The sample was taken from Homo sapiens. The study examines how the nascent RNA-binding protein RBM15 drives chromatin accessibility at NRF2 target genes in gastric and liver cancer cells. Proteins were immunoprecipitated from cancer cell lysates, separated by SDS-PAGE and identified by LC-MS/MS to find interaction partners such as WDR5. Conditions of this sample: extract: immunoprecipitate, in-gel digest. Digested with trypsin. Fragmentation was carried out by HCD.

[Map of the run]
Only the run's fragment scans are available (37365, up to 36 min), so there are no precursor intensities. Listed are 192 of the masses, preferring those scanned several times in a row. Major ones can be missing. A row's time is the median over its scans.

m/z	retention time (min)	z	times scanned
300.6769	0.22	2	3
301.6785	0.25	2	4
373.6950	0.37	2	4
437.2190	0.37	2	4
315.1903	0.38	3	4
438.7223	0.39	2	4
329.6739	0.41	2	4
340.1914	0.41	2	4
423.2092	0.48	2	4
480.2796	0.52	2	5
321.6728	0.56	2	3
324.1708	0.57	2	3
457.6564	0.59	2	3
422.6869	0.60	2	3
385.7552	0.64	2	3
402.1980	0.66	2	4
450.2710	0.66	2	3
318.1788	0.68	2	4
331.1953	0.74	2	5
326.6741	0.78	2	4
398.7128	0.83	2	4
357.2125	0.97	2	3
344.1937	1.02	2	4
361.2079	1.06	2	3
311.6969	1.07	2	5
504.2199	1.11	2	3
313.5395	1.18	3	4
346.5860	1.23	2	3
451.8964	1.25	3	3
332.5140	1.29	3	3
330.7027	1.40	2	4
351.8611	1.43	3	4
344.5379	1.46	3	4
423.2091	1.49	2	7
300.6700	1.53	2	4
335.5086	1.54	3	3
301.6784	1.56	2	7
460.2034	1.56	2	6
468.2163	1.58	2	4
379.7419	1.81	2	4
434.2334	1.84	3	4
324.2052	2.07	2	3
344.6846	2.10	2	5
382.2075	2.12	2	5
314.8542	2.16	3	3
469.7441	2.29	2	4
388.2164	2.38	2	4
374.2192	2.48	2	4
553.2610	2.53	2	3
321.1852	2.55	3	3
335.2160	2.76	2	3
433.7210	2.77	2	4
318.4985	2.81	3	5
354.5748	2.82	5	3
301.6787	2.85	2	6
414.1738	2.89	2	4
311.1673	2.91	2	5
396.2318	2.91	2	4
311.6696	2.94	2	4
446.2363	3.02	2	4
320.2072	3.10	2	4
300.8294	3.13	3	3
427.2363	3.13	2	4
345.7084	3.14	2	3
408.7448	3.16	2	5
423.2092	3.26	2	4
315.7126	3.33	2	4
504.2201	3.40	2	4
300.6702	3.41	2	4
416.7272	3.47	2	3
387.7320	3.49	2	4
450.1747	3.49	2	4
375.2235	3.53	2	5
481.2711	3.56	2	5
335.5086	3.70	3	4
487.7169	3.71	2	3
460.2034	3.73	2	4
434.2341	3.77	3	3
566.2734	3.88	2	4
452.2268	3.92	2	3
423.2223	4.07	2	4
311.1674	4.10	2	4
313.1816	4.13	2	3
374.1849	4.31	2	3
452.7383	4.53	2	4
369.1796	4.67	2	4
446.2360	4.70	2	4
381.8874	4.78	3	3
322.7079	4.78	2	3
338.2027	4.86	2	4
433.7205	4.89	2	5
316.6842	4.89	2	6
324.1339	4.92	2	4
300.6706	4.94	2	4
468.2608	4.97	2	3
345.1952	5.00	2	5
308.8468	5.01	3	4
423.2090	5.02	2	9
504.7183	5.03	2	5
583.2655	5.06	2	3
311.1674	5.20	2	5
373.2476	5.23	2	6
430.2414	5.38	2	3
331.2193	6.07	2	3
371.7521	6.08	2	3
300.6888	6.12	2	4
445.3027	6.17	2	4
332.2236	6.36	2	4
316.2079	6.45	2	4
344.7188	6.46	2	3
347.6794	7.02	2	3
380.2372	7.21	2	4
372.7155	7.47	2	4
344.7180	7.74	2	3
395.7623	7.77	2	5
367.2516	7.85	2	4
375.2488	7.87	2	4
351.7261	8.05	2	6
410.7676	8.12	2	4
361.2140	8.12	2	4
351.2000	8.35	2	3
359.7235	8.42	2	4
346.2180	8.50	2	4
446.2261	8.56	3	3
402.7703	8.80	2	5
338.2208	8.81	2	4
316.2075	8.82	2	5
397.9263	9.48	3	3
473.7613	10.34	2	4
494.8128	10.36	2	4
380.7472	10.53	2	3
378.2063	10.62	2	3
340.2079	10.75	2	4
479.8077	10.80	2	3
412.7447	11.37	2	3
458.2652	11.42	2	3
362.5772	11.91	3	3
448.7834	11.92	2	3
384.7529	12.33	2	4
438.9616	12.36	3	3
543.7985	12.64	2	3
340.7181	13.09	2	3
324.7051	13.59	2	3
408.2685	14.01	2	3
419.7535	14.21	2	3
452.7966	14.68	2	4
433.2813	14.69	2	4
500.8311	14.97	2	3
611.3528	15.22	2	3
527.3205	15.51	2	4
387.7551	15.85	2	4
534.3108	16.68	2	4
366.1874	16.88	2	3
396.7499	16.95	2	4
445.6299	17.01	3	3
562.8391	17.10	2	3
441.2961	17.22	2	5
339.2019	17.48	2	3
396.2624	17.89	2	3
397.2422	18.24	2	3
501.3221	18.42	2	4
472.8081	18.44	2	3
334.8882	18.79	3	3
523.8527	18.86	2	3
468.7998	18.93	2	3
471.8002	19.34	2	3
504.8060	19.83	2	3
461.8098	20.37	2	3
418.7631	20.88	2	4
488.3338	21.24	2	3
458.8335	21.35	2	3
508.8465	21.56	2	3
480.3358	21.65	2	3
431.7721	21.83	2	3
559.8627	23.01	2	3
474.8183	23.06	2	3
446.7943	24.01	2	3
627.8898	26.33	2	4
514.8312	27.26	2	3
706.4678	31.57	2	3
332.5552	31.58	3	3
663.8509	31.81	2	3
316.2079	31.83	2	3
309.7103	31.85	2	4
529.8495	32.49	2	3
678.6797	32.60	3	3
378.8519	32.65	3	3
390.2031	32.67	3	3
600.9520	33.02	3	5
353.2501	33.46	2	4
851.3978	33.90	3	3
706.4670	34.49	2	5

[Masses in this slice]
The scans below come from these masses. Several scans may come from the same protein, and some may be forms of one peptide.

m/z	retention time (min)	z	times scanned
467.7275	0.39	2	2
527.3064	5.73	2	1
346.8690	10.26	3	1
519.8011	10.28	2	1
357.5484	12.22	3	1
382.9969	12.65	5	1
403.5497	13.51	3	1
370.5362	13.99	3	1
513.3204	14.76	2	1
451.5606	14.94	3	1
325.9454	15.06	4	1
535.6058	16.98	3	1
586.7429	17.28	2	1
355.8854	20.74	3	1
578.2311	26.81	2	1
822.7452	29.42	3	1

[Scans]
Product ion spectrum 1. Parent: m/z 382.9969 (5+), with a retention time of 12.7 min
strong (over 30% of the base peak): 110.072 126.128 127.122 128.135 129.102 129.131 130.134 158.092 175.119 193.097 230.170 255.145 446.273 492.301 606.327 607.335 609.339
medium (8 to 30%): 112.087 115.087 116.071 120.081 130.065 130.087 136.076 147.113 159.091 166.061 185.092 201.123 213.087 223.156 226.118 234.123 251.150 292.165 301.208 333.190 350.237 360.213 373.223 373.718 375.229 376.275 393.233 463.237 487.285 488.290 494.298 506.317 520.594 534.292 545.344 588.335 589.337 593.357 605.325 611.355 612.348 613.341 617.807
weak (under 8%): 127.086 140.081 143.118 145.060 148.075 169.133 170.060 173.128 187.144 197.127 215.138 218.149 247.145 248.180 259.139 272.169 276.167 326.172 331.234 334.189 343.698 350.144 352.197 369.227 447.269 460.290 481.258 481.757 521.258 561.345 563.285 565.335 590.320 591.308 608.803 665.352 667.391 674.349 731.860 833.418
Peptide: TLHPDLGTDKDKEQWK [0.90]
Source protein: L-lactate dehydrogenase A chain (LDHA, P00338)
Matched peaks:
147.113,y1 +K
333.190,y2 +W
833.418,y6
481.258,y7^2+ +K
617.807,y10^2+ +GTD
674.349,y11^2+ +L
731.860,y12^2+ +D
520.594,y13^3+ +P
215.138,b2 +TL
352.197,b3 +H
129.102,y1-18
130.087,y1-17
608.803,y10-18^2+
197.127,b2-18
334.189,b3-18
187.144,a2
110.072,immonium H
159.091,immonium W
481.757,y7^2+ M+1

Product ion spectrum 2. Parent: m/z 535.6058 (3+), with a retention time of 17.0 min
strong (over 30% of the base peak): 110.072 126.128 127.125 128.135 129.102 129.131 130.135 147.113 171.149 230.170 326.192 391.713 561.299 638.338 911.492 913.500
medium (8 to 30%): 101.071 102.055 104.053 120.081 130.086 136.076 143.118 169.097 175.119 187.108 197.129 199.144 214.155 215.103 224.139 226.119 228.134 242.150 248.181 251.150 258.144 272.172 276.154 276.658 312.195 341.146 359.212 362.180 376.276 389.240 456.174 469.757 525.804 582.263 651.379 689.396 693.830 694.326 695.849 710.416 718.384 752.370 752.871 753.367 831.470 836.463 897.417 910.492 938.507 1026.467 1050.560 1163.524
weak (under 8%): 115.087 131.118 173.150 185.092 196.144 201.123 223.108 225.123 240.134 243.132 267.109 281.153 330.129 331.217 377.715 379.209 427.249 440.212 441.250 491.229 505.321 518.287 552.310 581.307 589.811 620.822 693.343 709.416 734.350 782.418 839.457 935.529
Peptide: VDDPQDVFKPTTSR [0.90]
Source protein: SUN domain-containing protein 1 (SUN1, O94901)
Matched peaks:
175.119,y1 +R
561.299,y5
281.153,y5^2+
689.396,y6 +K
836.463,y7 +F
935.529,y8 +V
1050.560,y9 +D
589.811,y10^2+ +Q
638.338,y11^2+ +P
695.849,y12^2+ +D
753.367,y13^2+ +D
215.103,b2 +VD
330.129,b3 +D
581.307,y10-17^2+
187.108,a2
101.071,immonium Q
120.081,immonium F
Probable second peptide in the scan: VVQLHEYSEELEK/3 at m/z 534.94, with y1 147.113, b2 199.144, y2 276.154, y3 389.240, y7 897.417, y8 1026.467, y9 1163.524

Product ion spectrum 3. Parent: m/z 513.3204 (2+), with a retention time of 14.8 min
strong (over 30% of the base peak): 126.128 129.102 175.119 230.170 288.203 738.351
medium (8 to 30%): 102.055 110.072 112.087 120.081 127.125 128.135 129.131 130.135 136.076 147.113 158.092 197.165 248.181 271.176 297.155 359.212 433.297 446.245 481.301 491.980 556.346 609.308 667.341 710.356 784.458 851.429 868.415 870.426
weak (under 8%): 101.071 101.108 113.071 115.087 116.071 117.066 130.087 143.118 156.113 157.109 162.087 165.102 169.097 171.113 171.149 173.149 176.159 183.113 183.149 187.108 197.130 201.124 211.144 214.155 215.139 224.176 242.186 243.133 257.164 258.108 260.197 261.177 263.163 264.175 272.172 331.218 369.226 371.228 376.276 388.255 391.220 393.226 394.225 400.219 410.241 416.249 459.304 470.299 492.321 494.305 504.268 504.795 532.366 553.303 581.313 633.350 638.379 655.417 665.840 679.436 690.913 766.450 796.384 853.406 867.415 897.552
Peptide: KIEVPAQLK [0.90]
Source protein: Protein ELYS (AHCTF1, Q8WYP5)
Matched peaks:
147.113,y1 +K
260.197,y2 +L
388.255,y3 +Q
556.346,y5 +PA
655.417,y6 +V
784.458,y7 +E
897.552,y8 +I
242.186,b2 +KI
371.228,b3 +E
470.299,b4 +V
638.379,b6 +PA
766.450,b7 +Q
129.102,y1-18
130.087,y1-17
224.176,b2-18
101.108,a1
101.071,immonium Q
102.055,immonium E

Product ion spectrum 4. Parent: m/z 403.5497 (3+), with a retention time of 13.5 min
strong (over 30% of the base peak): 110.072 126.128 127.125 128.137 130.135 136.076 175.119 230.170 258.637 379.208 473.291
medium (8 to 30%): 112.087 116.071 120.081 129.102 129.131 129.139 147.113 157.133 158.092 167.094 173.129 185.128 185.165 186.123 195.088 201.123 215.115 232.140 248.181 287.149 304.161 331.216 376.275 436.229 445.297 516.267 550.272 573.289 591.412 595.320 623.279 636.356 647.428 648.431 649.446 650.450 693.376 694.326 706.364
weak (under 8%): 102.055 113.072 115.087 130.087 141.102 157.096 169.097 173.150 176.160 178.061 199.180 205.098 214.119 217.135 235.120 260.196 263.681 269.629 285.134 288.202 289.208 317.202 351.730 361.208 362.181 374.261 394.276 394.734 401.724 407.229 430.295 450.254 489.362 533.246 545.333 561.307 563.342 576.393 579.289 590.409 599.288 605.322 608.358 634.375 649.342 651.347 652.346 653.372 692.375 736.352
Peptide: RMVEGYQGLR [0.80]
Source protein: Plectin (PLEC, Q15149), if the peptide is right
Matched peaks:
175.119,y1 +R
473.291,y4 +QGL
636.356,y5 +Y
693.376,y6 +G
516.267,b4
258.637,b4^2+
573.289,b5 +G
287.149,b5^2+
736.352,b6 +Y
158.092,y1-17
102.055,immonium E
112.087,immonium R-17
136.076,immonium Y

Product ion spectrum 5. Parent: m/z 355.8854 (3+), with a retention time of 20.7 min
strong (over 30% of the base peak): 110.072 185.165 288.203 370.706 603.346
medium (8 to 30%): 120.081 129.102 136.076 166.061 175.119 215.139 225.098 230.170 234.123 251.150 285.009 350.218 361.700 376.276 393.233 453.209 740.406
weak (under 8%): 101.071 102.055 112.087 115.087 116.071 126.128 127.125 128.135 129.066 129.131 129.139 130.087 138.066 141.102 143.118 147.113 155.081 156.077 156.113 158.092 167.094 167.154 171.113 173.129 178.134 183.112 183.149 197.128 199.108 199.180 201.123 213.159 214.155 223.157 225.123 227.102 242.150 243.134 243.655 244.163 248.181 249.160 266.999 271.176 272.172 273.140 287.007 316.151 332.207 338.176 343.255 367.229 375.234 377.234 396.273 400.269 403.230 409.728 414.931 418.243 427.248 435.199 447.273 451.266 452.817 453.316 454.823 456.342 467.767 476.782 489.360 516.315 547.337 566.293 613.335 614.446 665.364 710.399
Peptide: IVLHSLDLR [0.99]
Source protein: tRNA (guanine(26)-N(2))-dimethyltransferase (TRMT1, Q9NXH9)
Matched peaks:
175.119,y1 +R
288.203,y2 +L
403.230,y3 +D
516.315,y4 +L
603.346,y5 +S
740.406,y6 +H
370.706,y6^2+
427.248,y7^2+ +L
476.782,y8^2+ +V
213.159,b2 +IV
158.092,y1-17
271.176,y2-17
361.700,y6-18^2+
418.243,y7-18^2+
185.165,a2
173.129,int(SL-28)
183.112,int(SL-18)
201.123,int(SL)
223.157,int(LH-28)
225.098,int(HS)
251.150,int(LH)
316.151,int(SLD)
350.218,int(VLH)
451.266,int(LHSL)
453.209,int(HSLD)
110.072,immonium H
112.087,immonium R-17

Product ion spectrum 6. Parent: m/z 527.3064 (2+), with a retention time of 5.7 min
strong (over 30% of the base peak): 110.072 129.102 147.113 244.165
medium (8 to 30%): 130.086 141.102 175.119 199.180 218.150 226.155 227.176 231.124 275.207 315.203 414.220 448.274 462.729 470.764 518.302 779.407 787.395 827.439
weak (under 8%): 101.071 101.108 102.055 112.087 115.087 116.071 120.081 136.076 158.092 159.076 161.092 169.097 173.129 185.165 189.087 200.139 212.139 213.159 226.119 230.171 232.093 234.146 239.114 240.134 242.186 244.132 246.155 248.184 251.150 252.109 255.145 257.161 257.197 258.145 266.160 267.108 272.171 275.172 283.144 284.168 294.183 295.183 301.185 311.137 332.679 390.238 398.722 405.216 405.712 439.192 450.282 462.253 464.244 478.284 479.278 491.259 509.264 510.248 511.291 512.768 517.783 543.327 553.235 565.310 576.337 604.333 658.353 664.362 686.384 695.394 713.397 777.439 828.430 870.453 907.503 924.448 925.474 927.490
Peptide: ILNHSVDKK [0.70]; alternatively IINHSVDKK [0.25]
The I/L forms fit the peaks equally well.
Source protein: Chromodomain-helicase-DNA-binding protein 4 (CHD4, Q14839) (or a close relative)
Matched peaks (first sequence):
147.113,y1 +K
275.207,y2 +K
390.238,y3 +D
576.337,y5 +SV
713.397,y6 +H
827.439,y7 +N
414.220,y7^2+
470.764,y8^2+ +L
227.176,b2 +IL
478.284,b4 +NH
565.310,b5 +S
779.407,b7 +VD
907.503,b8 +K
129.102,y1-18
130.086,y1-17
257.197,y2-18
405.216,y7-18^2+
405.712,y7-17^2+
462.253,y8-17^2+
199.180,a2
450.282,a4
518.302,p-18^2+
439.192,int(HSVD)
101.108,immonium K
110.072,immonium H

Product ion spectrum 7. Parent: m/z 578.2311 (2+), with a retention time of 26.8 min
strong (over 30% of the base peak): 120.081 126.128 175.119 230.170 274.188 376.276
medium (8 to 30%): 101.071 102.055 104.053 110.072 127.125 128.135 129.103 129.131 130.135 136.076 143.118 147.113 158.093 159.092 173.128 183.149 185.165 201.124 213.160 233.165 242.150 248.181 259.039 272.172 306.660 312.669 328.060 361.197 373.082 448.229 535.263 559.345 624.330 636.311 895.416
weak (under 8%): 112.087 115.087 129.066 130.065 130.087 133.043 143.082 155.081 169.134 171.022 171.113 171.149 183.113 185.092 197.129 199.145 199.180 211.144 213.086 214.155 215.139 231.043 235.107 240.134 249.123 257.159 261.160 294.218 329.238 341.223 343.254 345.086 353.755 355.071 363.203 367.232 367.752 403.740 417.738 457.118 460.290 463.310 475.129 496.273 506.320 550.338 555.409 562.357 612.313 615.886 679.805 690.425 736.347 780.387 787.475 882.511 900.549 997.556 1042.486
Peptide: C[Pyro-carbamidomethyl]DNFTSSWR [0.75]
Source protein: Plectin (PLEC, Q15149), if the peptide is right
Matched peaks:
175.119,y1 +R
361.197,y2 +W
448.229,y3 +S
535.263,y4 +S
636.311,y5 +T
259.039,b2 +C[Pyro-carbamidomethyl]D
373.082,b3 +N
158.093,y1-17
355.071,b3-18
231.043,a2
345.086,a3
112.087,immonium R-17
120.081,immonium F
159.092,immonium W

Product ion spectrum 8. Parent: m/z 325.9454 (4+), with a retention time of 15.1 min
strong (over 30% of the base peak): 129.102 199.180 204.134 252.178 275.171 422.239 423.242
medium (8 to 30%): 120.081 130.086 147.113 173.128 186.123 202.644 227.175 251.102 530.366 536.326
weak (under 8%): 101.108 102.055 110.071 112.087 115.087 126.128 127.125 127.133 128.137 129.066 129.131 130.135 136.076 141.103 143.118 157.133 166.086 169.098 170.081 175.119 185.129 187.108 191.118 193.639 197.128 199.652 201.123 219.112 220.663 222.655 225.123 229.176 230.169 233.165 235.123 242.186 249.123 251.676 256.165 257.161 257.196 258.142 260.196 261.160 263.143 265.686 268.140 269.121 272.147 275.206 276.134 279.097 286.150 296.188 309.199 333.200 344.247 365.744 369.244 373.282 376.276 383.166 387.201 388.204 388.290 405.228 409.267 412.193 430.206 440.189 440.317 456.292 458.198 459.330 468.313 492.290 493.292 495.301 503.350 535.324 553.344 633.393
Peptide: ERN[Deamidated]GLSLAALKK [0.40]
Source protein: Histone H1.5 (H1-5, P16401), if the peptide is right
Matched peaks:
147.113,y1 +K
275.206,y2 +K
388.290,y3 +L
459.330,y4 +A
230.169,y4^2+
530.366,y5 +A
265.686,y5^2+
365.744,y7^2+ +SL
286.150,b2 +ER
458.198,b4 +N[Deamidated]G
129.102,y1-18
130.086,y1-17
257.196,y2-18
268.140,b2-18
269.121,b2-17
383.166,b3-18
440.189,b4-18
102.055,a1
430.206,a4
101.108,immonium K
112.087,immonium R-17

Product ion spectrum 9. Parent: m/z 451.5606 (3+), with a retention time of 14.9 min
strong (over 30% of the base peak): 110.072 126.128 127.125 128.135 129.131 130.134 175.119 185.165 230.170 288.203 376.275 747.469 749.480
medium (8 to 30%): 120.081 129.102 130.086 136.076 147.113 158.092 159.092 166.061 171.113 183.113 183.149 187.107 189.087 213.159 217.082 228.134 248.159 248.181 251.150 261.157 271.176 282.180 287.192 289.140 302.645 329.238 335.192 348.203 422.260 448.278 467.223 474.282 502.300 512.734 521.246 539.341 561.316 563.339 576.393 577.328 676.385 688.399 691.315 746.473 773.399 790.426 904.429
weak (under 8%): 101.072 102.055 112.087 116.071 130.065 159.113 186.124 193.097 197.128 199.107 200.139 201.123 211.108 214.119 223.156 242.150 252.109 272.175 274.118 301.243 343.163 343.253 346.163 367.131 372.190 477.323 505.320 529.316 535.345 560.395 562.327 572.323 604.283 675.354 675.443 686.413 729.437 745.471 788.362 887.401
Peptide: TPLHNDNSWIR [0.99]
Source protein: LIM domain only protein 7 (LMO7, Q8WWI1)
Matched peaks:
175.119,y1 +R
288.203,y2 +I
474.282,y3 +W
561.316,y4 +S
675.354,y5 +N
904.429,y7 +ND
521.246,y8^2+ +H
199.107,b2 +TP
158.092,y1-17
271.176,y2-17
887.401,y7-17
512.734,y8-17^2+
171.113,a2
348.203,int(PLH)
691.315,int(PLHNDN)
110.072,immonium H
112.087,immonium R-17
159.092,immonium W
Probable second peptide in the scan: INVELSTK/2 at m/z 452.26, with y1 147.113, b2 228.134, y2 248.159, y3 335.192, y4 448.278, y6 676.385, y7 790.426

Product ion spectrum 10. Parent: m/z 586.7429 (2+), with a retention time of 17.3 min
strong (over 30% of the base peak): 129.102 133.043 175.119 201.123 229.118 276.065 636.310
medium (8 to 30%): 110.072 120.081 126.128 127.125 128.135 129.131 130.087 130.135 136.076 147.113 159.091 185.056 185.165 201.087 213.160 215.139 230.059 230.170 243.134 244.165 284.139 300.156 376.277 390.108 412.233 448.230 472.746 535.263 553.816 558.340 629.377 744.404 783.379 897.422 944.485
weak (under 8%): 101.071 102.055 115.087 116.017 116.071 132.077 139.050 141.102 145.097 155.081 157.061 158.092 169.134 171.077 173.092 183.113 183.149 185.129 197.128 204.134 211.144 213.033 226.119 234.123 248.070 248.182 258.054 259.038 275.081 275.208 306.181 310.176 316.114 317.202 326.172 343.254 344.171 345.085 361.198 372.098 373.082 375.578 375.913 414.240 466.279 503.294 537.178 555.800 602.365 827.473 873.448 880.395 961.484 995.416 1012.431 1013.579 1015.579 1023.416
Peptide: C[Carbamidomethyl]DNFTSSWR [0.99]
Source protein: Plectin (PLEC, Q15149)
Matched peaks:
175.119,y1 +R
361.198,y2 +W
448.230,y3 +S
535.263,y4 +S
636.310,y5 +T
783.379,y6 +F
897.422,y7 +N
276.065,b2 +C[Carbamidomethyl]D
390.108,b3 +N
537.178,b4 +F
158.092,y1-17
344.171,y2-17
880.395,y7-17
995.416,y8-17
258.054,b2-18
372.098,b3-18
373.082,b3-17
133.043,a1
248.070,a2
120.081,immonium F
159.091,immonium W
Probable second peptide in the scan: DLAEDAPWKK/2 at m/z 586.80, with y1 147.113, b2 229.118, y2 275.208, b3 300.156, y4 558.340, y5 629.377, y6 744.404, y7 873.448, y8 944.485

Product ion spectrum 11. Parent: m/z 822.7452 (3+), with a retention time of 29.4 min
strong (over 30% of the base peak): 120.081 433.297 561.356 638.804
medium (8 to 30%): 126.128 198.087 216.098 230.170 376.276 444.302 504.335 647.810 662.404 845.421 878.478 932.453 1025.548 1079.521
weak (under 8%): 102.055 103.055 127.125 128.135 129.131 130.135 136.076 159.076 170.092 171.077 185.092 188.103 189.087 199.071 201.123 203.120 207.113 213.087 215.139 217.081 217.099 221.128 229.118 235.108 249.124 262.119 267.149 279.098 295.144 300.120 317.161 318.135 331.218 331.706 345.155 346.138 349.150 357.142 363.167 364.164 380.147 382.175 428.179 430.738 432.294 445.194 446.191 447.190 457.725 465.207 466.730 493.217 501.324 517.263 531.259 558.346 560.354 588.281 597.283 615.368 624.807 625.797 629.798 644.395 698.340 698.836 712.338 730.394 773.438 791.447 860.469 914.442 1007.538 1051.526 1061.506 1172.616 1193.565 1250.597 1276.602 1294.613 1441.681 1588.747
Peptide: unidentified

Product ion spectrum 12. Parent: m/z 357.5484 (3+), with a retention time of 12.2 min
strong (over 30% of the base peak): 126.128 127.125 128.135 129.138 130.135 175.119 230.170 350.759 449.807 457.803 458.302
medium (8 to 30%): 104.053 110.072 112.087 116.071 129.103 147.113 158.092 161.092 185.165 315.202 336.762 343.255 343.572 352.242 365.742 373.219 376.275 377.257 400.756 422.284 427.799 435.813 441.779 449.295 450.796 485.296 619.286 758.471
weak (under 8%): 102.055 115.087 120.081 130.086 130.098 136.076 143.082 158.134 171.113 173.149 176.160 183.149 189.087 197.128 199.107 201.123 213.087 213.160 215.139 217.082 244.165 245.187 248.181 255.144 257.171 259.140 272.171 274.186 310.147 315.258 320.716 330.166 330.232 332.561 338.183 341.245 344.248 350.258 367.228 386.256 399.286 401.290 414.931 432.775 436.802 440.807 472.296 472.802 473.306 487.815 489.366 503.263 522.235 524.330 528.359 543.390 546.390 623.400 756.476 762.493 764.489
Peptide: TSEIVLRPR [0.99]
Source protein: DNA damage-binding protein 2 (DDB2, Q92466)
Matched peaks:
175.119,y1 +R
272.171,y2 +P
320.716,y5^2+ +VLR
377.257,y6^2+ +I
441.779,y7^2+ +E
485.296,y8^2+ +S
189.087,b2 +TS
158.092,y1-17
255.144,y2-17
524.330,y4-17
623.400,y5-17
432.775,y7-18^2+
161.092,a2
102.055,immonium E
112.087,immonium R-17

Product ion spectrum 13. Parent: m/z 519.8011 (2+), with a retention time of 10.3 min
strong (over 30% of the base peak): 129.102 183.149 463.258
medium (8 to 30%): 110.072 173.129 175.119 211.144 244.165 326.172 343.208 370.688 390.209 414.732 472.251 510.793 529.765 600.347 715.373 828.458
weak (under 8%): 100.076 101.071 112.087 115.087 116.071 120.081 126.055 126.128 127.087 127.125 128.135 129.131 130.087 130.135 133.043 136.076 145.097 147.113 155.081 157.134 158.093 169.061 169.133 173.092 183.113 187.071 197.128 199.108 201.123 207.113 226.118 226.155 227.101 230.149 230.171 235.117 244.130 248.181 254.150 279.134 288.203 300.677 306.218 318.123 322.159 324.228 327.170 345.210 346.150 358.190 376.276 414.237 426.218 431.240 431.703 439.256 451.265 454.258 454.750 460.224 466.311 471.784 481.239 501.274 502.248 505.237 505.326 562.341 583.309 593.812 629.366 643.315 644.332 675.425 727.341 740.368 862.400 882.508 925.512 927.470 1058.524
Peptide: LPLDKEPAR [0.99]
Source protein: Plectin (PLEC, Q15149)
Matched peaks:
175.119,y1 +R
343.208,y3 +PA
472.251,y4 +E
600.347,y5 +K
300.677,y5^2+
715.373,y6 +D
358.190,y6^2+
828.458,y7 +L
414.732,y7^2+
925.512,y8 +P
463.258,y8^2+
211.144,b2 +LP
324.228,b3 +L
439.256,b4 +D
158.093,y1-17
454.258,y8-18^2+
454.750,y8-17^2+
306.218,b3-18
183.149,a2
510.793,p-18^2+
199.108,int(EP-28)
227.101,int(EP)
244.130,int(DK)
326.172,int(PLD)
583.309,int(PLDKE)
112.087,immonium R-17

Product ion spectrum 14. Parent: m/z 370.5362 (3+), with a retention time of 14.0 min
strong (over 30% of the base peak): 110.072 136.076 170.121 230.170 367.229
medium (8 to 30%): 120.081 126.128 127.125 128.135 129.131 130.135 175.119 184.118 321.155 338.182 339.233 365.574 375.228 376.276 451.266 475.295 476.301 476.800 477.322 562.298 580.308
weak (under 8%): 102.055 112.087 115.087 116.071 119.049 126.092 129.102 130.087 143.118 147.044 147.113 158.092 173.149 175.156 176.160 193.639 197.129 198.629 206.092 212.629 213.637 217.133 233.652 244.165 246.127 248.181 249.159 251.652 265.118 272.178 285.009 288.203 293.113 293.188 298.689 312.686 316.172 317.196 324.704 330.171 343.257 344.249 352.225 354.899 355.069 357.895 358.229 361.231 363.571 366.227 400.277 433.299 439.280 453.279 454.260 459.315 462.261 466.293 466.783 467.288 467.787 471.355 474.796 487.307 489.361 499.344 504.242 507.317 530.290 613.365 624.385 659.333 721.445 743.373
Peptide: LESTVEIYR [0.90]
Source protein: Protein Hook homolog 1 (HOOK1, Q9UJC3)
Matched peaks:
175.119,y1 +R
338.182,y2 +Y
451.266,y3 +I
580.308,y4 +E
158.092,y1-17
321.155,y2-17
562.298,y4-18
102.055,immonium E
112.087,immonium R-17
136.076,immonium Y

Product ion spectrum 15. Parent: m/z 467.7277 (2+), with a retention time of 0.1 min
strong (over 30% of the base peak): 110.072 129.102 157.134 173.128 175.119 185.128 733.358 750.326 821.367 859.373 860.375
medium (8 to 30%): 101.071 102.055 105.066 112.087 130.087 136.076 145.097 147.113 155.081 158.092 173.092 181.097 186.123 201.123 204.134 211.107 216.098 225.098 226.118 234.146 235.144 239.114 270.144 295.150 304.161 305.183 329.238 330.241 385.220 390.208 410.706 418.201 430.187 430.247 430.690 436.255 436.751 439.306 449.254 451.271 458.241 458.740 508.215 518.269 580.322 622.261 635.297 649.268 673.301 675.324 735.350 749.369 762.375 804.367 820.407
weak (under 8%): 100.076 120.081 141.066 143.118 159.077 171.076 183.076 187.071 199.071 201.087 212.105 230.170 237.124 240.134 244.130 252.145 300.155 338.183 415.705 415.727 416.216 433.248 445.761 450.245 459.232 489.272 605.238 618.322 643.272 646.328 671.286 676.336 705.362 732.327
Peptide: LADSDQASK [0.99]
Source protein: Nuclear mitotic apparatus protein 1 (NUMA1, Q14980)
Matched peaks:
147.113,y1 +K
234.146,y2 +S
305.183,y3 +A
433.248,y4 +Q
635.297,y6 +SD
750.326,y7 +D
821.367,y8 +A
185.128,b2 +LA
300.155,b3 +D
129.102,y1-18
130.087,y1-17
416.216,y4-17
732.327,y7-18
157.134,a2
101.071,immonium Q

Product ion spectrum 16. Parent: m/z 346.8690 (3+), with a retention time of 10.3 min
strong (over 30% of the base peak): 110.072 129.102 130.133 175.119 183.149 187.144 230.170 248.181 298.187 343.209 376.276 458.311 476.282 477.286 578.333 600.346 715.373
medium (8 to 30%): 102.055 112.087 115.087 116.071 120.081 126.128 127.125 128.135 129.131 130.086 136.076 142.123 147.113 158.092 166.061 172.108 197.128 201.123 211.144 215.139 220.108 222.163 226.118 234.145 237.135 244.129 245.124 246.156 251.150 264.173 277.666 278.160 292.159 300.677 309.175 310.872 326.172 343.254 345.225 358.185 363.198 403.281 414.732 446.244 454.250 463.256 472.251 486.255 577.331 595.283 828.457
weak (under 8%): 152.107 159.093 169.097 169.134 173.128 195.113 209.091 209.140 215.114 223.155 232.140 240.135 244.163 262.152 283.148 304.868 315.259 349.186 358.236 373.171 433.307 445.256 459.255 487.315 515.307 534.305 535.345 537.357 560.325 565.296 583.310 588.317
Same neutral mass as scan 13, at another charge and at about the same time. Recurring here: scan 13's y3, y4, y5, y5^2+, y6, y7, y7^2+ and y8^2+.
Peptide: LPLDKEPAR [0.99]
Source protein: Plectin (PLEC, Q15149)
Matched peaks:
175.119,y1 +R
246.156,y2 +A
343.209,y3 +P
172.108,y3^2+
472.251,y4 +E
600.346,y5 +K
300.677,y5^2+
715.373,y6 +D
828.457,y7 +L
414.732,y7^2+
463.256,y8^2+ +P
309.175,y8^3+
211.144,b2 +LP
158.092,y1-17
349.186,y6-18^2+
183.149,a2
326.172,int(PLD)
373.171,int(DKE)
486.255,int(LDKE)
583.310,int(PLDKE)
102.055,immonium E
112.087,immonium R-17

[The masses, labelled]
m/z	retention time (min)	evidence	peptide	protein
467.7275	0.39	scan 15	LADSDQASK	NUMA1
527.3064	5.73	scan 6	ILNHSVDKK (I or L uncertain)	CHD4 (or a close relative)
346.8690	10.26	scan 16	LPLDKEPAR	PLEC
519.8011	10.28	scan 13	LPLDKEPAR	PLEC
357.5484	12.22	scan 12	TSEIVLRPR	DDB2
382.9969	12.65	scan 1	TLHPDLGTDKDKEQWK	LDHA
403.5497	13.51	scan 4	RMVEGYQGLR (uncertain)	PLEC, if the peptide is right
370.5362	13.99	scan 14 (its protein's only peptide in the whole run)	LESTVEIYR	HOOK1 (rests on one peptide)
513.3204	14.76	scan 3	KIEVPAQLK	AHCTF1
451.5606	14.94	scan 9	TPLHNDNSWIR	LMO7
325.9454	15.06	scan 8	ERN[Deamidated]GLSLAALKK (only a guess)	H1-5, if the peptide is right
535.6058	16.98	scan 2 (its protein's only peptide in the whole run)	VDDPQDVFKPTTSR	SUN1 (rests on one peptide)
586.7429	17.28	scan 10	C[Carbamidomethyl]DNFTSSWR	PLEC
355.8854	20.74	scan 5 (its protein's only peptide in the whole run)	IVLHSLDLR	TRMT1 (rests on one peptide)
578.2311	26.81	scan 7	C[Pyro-carbamidomethyl]DNFTSSWR (uncertain)	PLEC, if the peptide is right
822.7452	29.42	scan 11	no label	-

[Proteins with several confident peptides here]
- Scans 10, 13 and 16: 2 peptides of Plectin (PLEC, Q15149). These scans cover residues 317-325 and 1146-1154 of its 4684 residues. Scans 4 and 7 may belong here too.